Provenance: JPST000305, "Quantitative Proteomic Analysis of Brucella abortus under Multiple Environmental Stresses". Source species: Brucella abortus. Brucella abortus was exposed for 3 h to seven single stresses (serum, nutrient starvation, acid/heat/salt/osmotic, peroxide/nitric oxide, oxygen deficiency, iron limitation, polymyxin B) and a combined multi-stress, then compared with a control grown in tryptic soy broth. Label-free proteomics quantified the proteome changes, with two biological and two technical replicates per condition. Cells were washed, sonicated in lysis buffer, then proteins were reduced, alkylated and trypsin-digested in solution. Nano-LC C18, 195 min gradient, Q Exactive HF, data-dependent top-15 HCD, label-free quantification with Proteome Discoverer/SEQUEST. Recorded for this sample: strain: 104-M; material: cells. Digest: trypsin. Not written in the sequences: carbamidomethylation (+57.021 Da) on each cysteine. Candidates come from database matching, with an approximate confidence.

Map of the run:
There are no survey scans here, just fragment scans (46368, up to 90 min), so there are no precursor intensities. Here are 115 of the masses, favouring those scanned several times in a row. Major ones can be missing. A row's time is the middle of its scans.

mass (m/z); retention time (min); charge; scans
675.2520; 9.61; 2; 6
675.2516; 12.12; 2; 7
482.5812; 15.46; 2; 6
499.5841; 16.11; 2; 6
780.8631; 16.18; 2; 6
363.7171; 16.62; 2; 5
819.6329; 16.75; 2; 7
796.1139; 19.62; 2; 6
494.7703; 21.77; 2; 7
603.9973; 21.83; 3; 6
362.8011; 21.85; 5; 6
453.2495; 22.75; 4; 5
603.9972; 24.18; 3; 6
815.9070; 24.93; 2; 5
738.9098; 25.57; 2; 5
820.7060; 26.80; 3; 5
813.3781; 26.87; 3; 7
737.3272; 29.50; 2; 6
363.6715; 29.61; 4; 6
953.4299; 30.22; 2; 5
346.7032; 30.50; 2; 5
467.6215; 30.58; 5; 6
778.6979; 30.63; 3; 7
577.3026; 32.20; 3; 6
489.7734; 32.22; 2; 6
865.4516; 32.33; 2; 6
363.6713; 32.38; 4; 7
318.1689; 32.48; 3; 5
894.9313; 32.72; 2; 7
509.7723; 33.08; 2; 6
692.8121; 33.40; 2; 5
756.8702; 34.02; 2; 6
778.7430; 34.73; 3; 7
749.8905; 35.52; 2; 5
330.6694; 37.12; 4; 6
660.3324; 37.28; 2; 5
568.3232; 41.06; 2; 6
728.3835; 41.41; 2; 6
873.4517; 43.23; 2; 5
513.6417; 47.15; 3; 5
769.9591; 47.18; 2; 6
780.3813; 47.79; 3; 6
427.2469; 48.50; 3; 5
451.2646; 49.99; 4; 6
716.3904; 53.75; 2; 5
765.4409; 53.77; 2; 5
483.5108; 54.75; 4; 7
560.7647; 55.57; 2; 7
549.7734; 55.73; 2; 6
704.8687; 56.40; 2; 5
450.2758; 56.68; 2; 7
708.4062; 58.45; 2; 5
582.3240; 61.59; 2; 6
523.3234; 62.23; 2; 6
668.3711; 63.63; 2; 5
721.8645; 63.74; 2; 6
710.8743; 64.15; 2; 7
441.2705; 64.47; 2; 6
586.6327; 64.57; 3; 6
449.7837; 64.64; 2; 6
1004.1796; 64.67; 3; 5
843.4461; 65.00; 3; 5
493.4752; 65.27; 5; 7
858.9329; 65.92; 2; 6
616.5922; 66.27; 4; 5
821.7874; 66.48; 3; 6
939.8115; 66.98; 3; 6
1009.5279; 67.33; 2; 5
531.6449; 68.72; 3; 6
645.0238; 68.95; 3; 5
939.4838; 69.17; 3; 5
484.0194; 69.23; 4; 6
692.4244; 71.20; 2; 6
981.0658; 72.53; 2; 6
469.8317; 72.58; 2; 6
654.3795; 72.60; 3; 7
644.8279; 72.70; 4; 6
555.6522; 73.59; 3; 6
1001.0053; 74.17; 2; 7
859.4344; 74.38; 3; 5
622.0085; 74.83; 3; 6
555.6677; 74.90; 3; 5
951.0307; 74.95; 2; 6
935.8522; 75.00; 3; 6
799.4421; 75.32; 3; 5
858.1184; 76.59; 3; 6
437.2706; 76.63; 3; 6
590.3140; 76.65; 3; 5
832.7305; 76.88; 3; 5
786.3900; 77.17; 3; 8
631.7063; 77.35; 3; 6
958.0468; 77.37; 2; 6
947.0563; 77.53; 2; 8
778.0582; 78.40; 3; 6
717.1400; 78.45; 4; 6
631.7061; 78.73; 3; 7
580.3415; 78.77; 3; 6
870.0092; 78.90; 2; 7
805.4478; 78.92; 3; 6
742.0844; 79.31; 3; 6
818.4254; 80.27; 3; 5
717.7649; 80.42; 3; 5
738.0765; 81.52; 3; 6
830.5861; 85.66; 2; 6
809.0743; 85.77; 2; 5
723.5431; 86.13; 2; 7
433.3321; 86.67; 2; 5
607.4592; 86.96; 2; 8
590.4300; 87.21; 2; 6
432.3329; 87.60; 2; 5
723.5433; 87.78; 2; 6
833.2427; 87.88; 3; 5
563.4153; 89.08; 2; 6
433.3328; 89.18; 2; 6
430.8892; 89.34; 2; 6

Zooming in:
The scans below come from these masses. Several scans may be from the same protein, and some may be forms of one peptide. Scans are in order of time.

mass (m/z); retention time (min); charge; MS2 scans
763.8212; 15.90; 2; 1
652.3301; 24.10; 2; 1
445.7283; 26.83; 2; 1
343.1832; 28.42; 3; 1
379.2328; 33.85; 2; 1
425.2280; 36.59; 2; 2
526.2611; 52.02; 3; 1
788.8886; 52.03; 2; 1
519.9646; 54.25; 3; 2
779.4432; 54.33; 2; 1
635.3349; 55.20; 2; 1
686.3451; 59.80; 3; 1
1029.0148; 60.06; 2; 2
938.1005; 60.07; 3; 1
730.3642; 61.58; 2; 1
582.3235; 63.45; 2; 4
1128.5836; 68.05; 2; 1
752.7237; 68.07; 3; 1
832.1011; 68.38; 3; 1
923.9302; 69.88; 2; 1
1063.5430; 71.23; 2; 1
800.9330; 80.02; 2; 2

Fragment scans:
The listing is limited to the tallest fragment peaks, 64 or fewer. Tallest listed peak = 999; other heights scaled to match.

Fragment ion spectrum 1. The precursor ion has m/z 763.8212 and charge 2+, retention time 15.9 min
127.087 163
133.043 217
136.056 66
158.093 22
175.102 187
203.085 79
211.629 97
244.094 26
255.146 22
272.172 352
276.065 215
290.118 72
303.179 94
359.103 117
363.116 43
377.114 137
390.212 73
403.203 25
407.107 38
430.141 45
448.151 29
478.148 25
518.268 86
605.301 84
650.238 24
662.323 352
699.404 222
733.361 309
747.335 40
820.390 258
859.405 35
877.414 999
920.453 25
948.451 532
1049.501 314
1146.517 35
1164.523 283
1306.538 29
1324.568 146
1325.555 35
Peak labels:
133.043,imm. C(cam)
158.093,y1-NH3
203.085,b2
276.065,CD internal
359.103,CDT-H2O internal
363.116,b3
377.114,CDT internal
390.212,y4
407.107,MCD internal
448.151,CDTA internal
478.148,b4
518.268,y6
605.301,y7
662.323,y8
733.361,y9
820.390,y10
859.405,y11-H2O
877.414,y11
948.451,y12
1049.501,y13
1146.517,y14-H2O
1164.523,y14
1306.538,y15-H2O
1324.568,y15
First choice: AMCDTAGSAGSGAGGTR (prob. 0.99)

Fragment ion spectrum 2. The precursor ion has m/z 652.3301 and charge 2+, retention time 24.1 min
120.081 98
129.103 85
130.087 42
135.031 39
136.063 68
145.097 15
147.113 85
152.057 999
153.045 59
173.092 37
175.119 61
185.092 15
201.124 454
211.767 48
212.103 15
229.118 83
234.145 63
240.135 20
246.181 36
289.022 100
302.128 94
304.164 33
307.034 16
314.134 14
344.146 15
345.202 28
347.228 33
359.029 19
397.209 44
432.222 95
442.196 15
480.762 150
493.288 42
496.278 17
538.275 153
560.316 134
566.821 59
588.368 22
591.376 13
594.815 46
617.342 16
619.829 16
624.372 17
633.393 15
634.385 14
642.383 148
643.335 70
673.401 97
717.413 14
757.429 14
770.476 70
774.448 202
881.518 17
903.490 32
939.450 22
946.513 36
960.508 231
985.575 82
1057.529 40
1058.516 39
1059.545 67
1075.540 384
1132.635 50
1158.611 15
Peak labels:
175.119,y1
201.124,a2
229.118,b2
304.164,y2
344.146,b3
432.222,y3
480.762,y8++
538.275,y9++
560.316,y4
594.815,y10++
673.401,y5
757.429,y6-NH3
774.448,y6
903.490,y7
960.508,y8
1057.529,y9-H2O
1058.516,y9-NH3
1075.540,y9
First choice: DIDGETLKQER (prob. 0.99)
Likely co-fragmented peptide: ATFSQKPAEVVK (2+), giving y1 147.113, b2 173.092, y2 246.181, y6 642.383, y7 770.476, y9 985.575, b10 1059.545, y10 1132.635, b11 1158.611

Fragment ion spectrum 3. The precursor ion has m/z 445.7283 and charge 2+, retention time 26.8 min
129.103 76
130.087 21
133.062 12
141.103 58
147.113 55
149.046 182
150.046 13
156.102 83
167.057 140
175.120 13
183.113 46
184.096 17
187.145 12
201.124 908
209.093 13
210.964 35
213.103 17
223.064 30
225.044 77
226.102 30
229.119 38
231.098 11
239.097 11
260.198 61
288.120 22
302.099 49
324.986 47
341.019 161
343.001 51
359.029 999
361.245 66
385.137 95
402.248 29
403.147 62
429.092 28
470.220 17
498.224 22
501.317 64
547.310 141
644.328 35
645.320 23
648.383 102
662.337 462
Relative to scan 2, this peptide measures about 413.20 Da lighter. Shared peaks include scan 2's b2. Moved by the same mass: scan 2's y4 to 147.113 (y1 here), y5 to 260.198 (y2 here), y6 to 361.245 (y3 here), y8 to 547.310 (y5 here), y9 to 662.337 (y6 here).
Peak labels:
129.103,y1-H2O
130.087,y1-NH3
147.113,y1
201.124,a2
229.119,b2
231.098,ET internal
260.198,y2
288.120,GET internal
302.099,DGE internal
361.245,y3
403.147,DGET internal
547.310,y5
644.328,y6-H2O
662.337,y6
First choice: DIDGETLK (prob. 0.99)

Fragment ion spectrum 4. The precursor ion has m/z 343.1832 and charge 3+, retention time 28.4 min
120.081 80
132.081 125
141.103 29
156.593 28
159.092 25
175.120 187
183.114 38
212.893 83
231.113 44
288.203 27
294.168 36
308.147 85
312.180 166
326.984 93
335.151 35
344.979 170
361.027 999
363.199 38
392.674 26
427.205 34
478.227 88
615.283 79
Peak labels:
159.092,imm. W
175.120,y1
308.147,y5++
363.199,y3
392.674,y6-NH3++
478.227,y4
615.283,y5
First choice: ILWHDSTR (prob. 0.99)

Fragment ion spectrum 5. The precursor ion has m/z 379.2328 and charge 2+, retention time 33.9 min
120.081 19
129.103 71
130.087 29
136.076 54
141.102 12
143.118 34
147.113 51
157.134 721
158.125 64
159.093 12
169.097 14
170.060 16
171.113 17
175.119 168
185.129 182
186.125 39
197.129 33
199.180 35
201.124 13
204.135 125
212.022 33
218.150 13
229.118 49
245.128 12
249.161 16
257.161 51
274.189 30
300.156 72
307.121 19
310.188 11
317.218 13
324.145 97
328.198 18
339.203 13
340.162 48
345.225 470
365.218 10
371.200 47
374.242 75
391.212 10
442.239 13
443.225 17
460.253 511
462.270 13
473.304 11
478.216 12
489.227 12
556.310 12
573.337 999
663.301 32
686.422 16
Peak labels:
143.118,AV-CO internal
157.134,a2
171.113,AV internal
175.119,y1
185.129,b2
201.124,ID-CO internal
229.118,ID internal
257.161,y2-NH3
274.189,y2
300.156,IDA internal
328.198,y3-NH3
345.225,y3
442.239,y4-H2O
443.225,y4-NH3
460.253,y4
556.310,y5-NH3
573.337,y5
686.422,y6
First choice: AIIDAVR (prob. 0.99)

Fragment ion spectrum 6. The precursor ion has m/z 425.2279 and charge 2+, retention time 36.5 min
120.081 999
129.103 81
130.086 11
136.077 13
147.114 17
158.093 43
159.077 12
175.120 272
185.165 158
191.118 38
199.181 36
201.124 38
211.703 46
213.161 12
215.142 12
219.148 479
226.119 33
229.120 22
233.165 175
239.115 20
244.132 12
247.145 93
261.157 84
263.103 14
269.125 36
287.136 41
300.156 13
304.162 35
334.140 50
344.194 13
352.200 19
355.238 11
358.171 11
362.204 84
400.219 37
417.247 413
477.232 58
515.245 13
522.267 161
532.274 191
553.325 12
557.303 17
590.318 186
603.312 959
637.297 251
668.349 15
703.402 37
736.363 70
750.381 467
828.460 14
Peak labels:
120.081,imm. F
158.093,y1-NH3
175.120,y1
201.124,DL-CO internal
219.148,a2
229.120,DL internal
247.145,b2
287.136,y2-NH3
300.156,ADL internal
304.162,y2
334.140,FAD internal
400.219,y3-NH3
417.247,y3
515.245,y4-NH3
532.274,y4
603.312,y5
750.381,y6
First choice: VFADLER (prob. 0.99)

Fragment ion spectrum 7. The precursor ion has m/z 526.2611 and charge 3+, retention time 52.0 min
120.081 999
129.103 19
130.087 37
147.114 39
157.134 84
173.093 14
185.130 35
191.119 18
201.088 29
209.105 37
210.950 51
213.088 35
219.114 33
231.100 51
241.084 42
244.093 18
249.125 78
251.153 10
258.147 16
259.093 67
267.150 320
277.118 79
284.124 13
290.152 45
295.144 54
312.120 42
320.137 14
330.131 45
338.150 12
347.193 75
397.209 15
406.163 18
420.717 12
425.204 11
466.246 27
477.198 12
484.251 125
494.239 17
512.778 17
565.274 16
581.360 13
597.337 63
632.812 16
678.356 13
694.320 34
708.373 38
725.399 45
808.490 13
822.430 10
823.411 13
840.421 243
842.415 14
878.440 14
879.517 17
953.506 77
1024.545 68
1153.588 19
Peak labels:
120.081,imm. F
129.103,y1-H2O
130.087,y1-NH3
147.114,y1
157.134,AI-CO internal
173.093,EA-CO internal
185.130,AI internal
201.088,EA internal
209.105,HA internal
231.100,EE-CO internal
241.084,EE-H2O internal
244.093,DQ internal
249.125,FE-CO internal
251.153,LH internal
258.147,y2-H2O
259.093,EE internal
267.150,a2
277.118,FE internal
295.144,b2
312.120,EEA-H2O internal
320.137,HAE-H2O internal
330.131,EEA internal
338.150,HAE internal
347.193,y3
406.163,FEE internal
420.717,y7++
466.246,y4-H2O
477.198,FEEA internal
484.251,y4
494.239,DQLH internal
512.778,y9++
597.337,y5
632.812,y11-H2O++
708.373,y6-NH3
725.399,y6
840.421,y7
953.506,y8
1024.545,y9
1153.588,y10
First choice: FFEEAIDQLHAEK (prob. 0.99)

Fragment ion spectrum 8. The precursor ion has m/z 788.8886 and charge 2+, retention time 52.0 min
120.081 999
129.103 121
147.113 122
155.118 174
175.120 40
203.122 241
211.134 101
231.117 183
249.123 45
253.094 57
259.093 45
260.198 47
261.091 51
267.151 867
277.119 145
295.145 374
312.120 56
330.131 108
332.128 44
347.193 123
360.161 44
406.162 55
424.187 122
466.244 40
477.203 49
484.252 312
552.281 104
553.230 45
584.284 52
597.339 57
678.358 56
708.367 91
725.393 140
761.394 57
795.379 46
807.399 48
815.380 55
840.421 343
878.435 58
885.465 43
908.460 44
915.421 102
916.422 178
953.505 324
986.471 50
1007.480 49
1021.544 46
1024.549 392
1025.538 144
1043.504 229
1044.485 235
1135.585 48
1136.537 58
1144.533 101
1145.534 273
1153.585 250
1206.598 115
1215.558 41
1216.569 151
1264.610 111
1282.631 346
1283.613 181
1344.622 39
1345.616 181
Same neutral mass as scan 7, at another charge and at about the same time. Shared peaks include scan 7's y3, y4, y5, y6, y7, y8, y9 and y10.
Peak labels:
120.081,imm. F
129.103,y1-H2O
147.113,y1
249.123,FE-CO internal
259.093,EE internal
267.151,a2
277.119,FE internal
295.145,b2
312.120,EEA-H2O internal
330.131,EEA internal
347.193,y3
406.162,FEE internal
424.187,b3
466.244,y4-H2O
484.252,y4
553.230,b4
597.339,y5
708.367,y6-NH3
725.393,y6
840.421,y7
953.505,y8
1024.549,y9
1135.585,y10-H2O
1153.585,y10
1264.610,y11-H2O
1282.631,y11
1283.613,b11-H2O
First choice: FFEEAIDQLHAEK (prob. 0.99)
Likely co-fragmented peptide: LFHDAPNILHYGTPNEGVEIK (3+), giving y2 260.198, b5 584.284, b7 795.379, y8 885.465, b8 908.460, b9 1021.544, y11 1206.598

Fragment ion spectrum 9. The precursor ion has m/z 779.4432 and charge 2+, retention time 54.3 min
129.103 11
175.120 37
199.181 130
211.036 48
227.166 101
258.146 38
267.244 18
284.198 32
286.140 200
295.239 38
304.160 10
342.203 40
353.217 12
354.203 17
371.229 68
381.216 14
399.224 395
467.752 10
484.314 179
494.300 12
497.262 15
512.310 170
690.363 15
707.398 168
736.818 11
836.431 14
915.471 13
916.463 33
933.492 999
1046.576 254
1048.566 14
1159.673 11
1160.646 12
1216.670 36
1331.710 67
Peak labels:
175.120,y1
199.181,a2
284.198,GII internal
286.140,IDG internal
342.203,b3
354.203,y7++
371.229,a4
381.216,b4-H2O
399.224,b4
484.314,a5
494.300,b5-H2O
497.262,y5
512.310,b5
690.363,y7-NH3
707.398,y7
836.431,y8
916.463,y9-NH3
933.492,y9
1046.576,y10
1159.673,y11
1331.710,y13
First choice: IIDGIIPEPLGGAHR (prob. 0.99)

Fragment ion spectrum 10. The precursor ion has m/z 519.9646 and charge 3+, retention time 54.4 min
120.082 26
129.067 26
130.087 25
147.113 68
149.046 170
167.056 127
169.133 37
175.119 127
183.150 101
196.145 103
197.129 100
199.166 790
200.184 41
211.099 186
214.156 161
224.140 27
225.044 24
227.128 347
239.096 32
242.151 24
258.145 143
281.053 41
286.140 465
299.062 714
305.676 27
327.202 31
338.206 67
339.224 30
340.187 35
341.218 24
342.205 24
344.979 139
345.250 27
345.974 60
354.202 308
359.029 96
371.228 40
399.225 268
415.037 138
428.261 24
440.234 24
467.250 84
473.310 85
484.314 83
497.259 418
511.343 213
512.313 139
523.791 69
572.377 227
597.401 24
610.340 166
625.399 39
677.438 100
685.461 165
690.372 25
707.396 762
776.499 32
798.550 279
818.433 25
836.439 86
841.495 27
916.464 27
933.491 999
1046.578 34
Same neutral mass as scan 9, in a different charge state and at about the same time. Recurring here: that scan's b5, y1, y5, y7, y7++, y8, y9 and y10.
Peak labels:
175.119,y1
286.140,IDG internal
305.676,y6++
340.187,IPE internal
342.205,b3
354.202,y7++
371.228,a4
399.225,b4
440.234,y4
467.250,y9++
484.314,a5
497.259,y5
512.313,b5
523.791,y10++
597.401,a6
610.340,y6
625.399,b6
690.372,y7-NH3
707.396,y7
818.433,y8-H2O
836.439,y8
916.464,y9-NH3
933.491,y9
1046.578,y10
First choice: IIDGIIPEPLGGAHR (prob. 0.99)
Likely co-fragmented peptide: QILLVQVVK (2+), giving y1 147.113, b2 242.151, y3 345.250, y4 473.310, y5 572.377, y6 685.461, y7 798.550

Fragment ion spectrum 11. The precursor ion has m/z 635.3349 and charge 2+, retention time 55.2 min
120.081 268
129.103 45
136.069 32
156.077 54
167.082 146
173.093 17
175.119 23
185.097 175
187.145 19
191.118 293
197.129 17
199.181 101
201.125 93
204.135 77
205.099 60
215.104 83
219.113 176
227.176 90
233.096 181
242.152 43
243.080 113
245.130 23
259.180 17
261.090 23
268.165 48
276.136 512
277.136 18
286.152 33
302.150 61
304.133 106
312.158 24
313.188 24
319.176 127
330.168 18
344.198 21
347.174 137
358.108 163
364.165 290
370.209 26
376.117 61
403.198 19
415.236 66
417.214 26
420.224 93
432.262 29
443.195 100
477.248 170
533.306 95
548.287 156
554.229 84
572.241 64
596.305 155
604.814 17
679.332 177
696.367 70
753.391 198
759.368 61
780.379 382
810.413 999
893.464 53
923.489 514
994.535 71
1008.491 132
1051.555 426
Peak labels:
120.081,imm. F
175.119,y1
191.118,a2
205.099,FG internal
219.113,b2
242.152,GAL internal
276.136,b3
302.150,y3-NH3
319.176,y3
347.174,b4
403.198,y4-NH3
420.224,y4
533.306,y5
696.367,y6
753.391,y7
810.413,y8
923.489,y9
994.535,y10
1051.555,y11
First choice: AFGALGGYITGSR (prob. 0.99)
Likely co-fragmented peptide: EMDITMALCGK (2+), giving y2 204.135, b2 261.090, y3 364.165, b3 376.117, y4 477.248, y5 548.287, y6 679.332, y7 780.379, y8 893.464, y9 1008.491

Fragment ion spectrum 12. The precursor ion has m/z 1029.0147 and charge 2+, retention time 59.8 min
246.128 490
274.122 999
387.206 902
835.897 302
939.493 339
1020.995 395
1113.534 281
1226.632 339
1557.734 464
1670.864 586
Peak labels:
246.128,a2
274.122,b2
387.206,b3
1226.632,y11
1557.734,y14
First choice: CLILSDELNHASMIEGVR (prob. 0.90)

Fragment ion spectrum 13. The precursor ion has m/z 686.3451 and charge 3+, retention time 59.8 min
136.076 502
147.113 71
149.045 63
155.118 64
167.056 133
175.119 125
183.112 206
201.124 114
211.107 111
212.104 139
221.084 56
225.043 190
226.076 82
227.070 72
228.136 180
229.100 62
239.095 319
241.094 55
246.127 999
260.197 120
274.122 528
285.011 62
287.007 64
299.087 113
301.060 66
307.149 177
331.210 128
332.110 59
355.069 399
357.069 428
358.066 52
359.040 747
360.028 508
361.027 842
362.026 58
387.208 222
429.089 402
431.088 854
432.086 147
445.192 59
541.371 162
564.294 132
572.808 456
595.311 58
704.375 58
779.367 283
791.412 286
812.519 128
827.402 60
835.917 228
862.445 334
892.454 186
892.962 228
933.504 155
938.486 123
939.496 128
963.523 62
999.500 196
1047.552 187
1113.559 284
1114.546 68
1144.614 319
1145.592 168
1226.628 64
Same neutral mass as scan 12, at another charge and at about the same time. Recurring here: scan 12's b2, b3 and y11.
Peak labels:
175.119,y1
246.127,a2
274.122,b2
331.210,y3
332.110,SDE internal
387.208,b3
445.192,LSDE internal
704.375,y6
779.367,y14++
791.412,y7
827.402,y15-NH3++
835.917,y15++
862.445,y8
892.454,y16++
892.962,y16++ iso1
999.500,y9
1113.559,y10
1226.628,y11
First choice: CLILSDELNHASMIEGVR (prob. 0.99)

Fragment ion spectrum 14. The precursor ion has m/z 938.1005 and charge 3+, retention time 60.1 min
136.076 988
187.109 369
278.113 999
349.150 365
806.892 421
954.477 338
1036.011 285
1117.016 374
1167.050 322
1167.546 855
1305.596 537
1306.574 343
Peak labels:
136.076,imm. Y
278.113,b2
349.150,b3
806.892,y16++
954.477,y10
1167.050,y22++
1167.546,y22++ iso1
1305.596,y13
First choice: YNAMTYIDEVHAVGMYGAHGGGITER (prob. 0.60)

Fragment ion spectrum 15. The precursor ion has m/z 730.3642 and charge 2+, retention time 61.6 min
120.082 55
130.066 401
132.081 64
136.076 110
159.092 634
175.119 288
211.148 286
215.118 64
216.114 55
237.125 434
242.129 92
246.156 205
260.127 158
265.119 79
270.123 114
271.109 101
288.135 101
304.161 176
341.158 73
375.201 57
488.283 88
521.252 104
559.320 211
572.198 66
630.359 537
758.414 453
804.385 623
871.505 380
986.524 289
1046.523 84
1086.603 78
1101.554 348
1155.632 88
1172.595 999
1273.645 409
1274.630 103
Peak labels:
159.092,imm. W
175.119,y1
246.156,y2
270.123,b2-H2O
288.135,b2
341.158,b3-H2O
375.201,y3
488.283,y4
559.320,y5
630.359,y6
758.414,y7
871.505,y8
986.524,y9
1101.554,y10
1172.595,y11
1273.645,y12
First choice: WTADDLQAALEAR (prob. 0.99)

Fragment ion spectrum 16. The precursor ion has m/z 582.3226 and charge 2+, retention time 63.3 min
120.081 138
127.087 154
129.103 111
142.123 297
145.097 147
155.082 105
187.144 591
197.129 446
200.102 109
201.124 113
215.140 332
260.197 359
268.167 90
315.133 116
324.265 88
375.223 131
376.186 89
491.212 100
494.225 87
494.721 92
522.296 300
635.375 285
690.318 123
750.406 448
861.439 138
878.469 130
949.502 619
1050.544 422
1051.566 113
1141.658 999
Peak labels:
120.081,imm. F
129.103,y1-H2O
187.144,a2
197.129,b2-H2O
200.102,AQ internal
215.140,b2
260.197,y2
268.167,b3-H2O
315.133,AQD internal
375.223,y3
376.186,DLF internal
491.212,DLFD internal
522.296,y4
635.375,y5
750.406,y6
861.439,y7-NH3
878.469,y7
949.502,y8
1050.544,y9
First choice: ITAQDLFDLK (prob. 0.99)

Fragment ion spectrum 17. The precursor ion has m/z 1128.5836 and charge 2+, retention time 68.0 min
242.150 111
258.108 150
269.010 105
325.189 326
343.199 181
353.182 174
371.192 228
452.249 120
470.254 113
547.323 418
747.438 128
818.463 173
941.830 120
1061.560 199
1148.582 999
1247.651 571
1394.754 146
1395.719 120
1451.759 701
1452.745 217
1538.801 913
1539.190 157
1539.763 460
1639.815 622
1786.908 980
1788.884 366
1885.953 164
Peak labels:
242.150,AGL internal
258.108,b3
343.199,a4
353.182,b4-H2O
371.192,b4
452.249,b5-H2O
470.254,b5
547.323,y5
747.438,y7
818.463,y8
1061.560,y10
1148.582,y11
1247.651,y12
1394.754,y13
1451.759,y14
1538.801,y15
1639.815,y16
1786.908,y17
1885.953,y18
First choice: EAGLVFTSGFVSNEASISTIAR (prob. 0.99)

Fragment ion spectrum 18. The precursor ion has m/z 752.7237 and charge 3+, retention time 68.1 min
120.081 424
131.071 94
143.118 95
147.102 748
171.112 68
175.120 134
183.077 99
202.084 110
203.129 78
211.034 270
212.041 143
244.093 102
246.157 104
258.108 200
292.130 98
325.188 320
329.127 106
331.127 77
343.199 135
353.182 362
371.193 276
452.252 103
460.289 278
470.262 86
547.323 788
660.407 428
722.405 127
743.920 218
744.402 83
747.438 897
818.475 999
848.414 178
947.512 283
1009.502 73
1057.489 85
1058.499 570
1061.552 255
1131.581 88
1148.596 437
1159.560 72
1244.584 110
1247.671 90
The same neutral mass as scan 17, in a different charge state and at about the same time. Recurring here: that scan's b4, b5, y5, y7, y8, y10, y11 and y12.
Peak labels:
120.081,imm. F
143.118,GL-CO internal
171.112,GL internal
175.120,y1
183.077,b2-H2O
202.084,SN internal
244.093,NE internal
246.157,y2
258.108,b3
292.130,SGF internal
331.127,SNE internal
343.199,a4
353.182,b4-H2O
371.193,b4
452.252,b5-H2O
460.289,y4
470.262,b5
547.323,y5
660.407,y6
747.438,y7
818.475,y8
947.512,y9
1009.502,b10
1061.552,y10
1148.596,y11
1247.671,y12
First choice: EAGLVFTSGFVSNEASISTIAR (prob. 0.99)

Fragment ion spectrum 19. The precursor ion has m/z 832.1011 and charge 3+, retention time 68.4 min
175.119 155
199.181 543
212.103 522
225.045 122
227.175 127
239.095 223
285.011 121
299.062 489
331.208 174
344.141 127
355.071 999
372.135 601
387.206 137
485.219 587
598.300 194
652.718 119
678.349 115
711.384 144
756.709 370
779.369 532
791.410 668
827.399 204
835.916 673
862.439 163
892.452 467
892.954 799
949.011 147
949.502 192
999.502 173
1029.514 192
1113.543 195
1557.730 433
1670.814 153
Compared with scan 13, this peptide measures about 437.27 Da heavier. Recurring here: scan 13's y3, y7, y8, y9, y10, y14++, y15++ and y16++. Moved by the same mass: scan 13's b2 to 711.384 (b6 here).
Peak labels:
175.119,y1
199.181,a2
212.103,PN internal
227.175,b2
331.208,y3
372.135,PNC internal
387.206,y7-H2O++
485.219,LPNC internal
598.300,b5
711.384,b6
756.709,y20+++
779.369,y14++
791.410,y7
827.399,y15-NH3++
835.916,y15++
862.439,y8
892.452,y16++
892.954,y16++ iso1
999.502,y9
1113.543,y10
1557.730,y14
1670.814,y15
First choice: LLPNCLILSDELNHASMIEGVR (prob. 0.99)

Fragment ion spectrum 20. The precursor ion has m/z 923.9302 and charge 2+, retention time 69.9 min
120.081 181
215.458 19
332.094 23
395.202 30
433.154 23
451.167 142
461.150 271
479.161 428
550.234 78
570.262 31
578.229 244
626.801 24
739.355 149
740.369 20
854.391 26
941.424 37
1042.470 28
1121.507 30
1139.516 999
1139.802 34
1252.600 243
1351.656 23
Peak labels: nothing assigned
First choice: not identified

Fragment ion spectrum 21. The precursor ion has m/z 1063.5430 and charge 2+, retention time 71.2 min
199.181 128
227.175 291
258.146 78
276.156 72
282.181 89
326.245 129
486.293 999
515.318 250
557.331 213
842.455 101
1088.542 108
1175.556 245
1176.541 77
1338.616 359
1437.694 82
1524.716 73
Peak labels:
199.181,a2
227.175,b2
258.146,y2-H2O
276.156,y2
282.181,IAP internal
326.245,b3
486.293,y4
557.331,y5
842.455,y8
1088.542,y10
1175.556,y11
1338.616,y12
1437.694,y13
1524.716,y14
First choice: LIVFESVYSMDGDIAPIEK (prob. 0.99)

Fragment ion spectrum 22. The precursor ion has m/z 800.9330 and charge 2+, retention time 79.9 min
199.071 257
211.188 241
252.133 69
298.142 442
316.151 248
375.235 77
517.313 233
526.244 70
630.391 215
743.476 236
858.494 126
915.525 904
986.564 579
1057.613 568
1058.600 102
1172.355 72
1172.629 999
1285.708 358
Peak labels:
199.071,b2-H2O
298.142,b3-H2O
316.151,b3
375.235,y3
517.313,y5
526.244,b5-H2O
630.391,y6
743.476,y7
858.494,y8
915.525,y9
986.564,y10
1057.613,y11
1172.629,y12
1285.708,y13
First choice: ESVIDAAGDIIAASLR (prob. 0.99)

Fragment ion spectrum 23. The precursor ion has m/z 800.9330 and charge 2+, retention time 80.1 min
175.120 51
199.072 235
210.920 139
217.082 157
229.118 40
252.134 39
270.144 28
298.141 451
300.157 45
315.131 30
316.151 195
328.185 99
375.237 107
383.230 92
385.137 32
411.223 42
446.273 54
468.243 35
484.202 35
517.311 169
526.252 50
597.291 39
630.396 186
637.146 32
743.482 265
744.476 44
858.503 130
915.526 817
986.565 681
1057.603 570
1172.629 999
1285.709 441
Same precursor as scan 22 and at about the same time. Recurring here: that scan's y6, y7, y8, y9, y10, y11, y12 and y13.
Peak labels:
175.120,y1
199.072,b2-H2O
217.082,b2
229.118,ID internal
298.141,b3-H2O
300.157,IDA internal
315.131,DAAG internal
316.151,b3
328.185,VID internal
375.237,y3
411.223,b4-H2O
446.273,y4
517.311,y5
526.252,b5-H2O
597.291,b6-H2O
630.396,y6
743.482,y7
858.503,y8
915.526,y9
986.565,y10
1057.603,y11
1172.629,y12
1285.709,y13
First choice: ESVIDAAGDIIAASLR (prob. 0.99)

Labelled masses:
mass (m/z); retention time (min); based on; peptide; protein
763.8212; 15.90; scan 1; AMCDTAGSAGSGAGGTR; hemA
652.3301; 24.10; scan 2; DIDGETLKQER; accA
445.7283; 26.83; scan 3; DIDGETLK; accA
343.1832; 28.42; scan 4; ILWHDSTR; accA
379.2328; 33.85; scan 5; AIIDAVR; hemA
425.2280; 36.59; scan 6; VFADLER; hemA
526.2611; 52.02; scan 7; FFEEAIDQLHAEK; hemA
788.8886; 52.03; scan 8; FFEEAIDQLHAEK; hemA
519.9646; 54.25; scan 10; IIDGIIPEPLGGAHR; accA
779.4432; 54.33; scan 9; IIDGIIPEPLGGAHR; accA
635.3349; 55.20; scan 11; AFGALGGYITGSR; hemA
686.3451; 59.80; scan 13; CLILSDELNHASMIEGVR; hemA
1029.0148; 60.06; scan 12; CLILSDELNHASMIEGVR; hemA
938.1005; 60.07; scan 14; YNAMTYIDEVHAVGMYGAHGGGITER (uncertain); hemA, if the peptide is right
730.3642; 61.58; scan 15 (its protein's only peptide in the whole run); WTADDLQAALEAR; truA (rests on one peptide)
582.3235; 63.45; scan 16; ITAQDLFDLK; accA
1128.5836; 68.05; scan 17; EAGLVFTSGFVSNEASISTIAR; hemA
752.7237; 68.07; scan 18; EAGLVFTSGFVSNEASISTIAR; hemA
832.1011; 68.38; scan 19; LLPNCLILSDELNHASMIEGVR; hemA
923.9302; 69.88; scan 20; no label; -
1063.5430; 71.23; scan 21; LIVFESVYSMDGDIAPIEK; hemA
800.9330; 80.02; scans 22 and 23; ESVIDAAGDIIAASLR; accA

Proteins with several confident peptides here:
- Scans 1, 5, 6, 7, 8, 11, 12, 13, 17, 18, 19 and 21: 9 peptides of 5-aminolevulinate synthase (hemA, Q57F39). These scans cover residues 6-18, 22-28, 67-83, 106-149, 180-198 and 248-267 of its 425 residues. Scan 14 may belong here too.
- Scans 2, 3, 4, 9, 10, 16, 22 and 23: 6 peptides of Acetyl-coenzyme A carboxylase carboxyl transferase subunit alpha (accA, Q57AM5). These scans cover residues 233-240, 250-274, 277-292 and 296-306 of its 317 residues.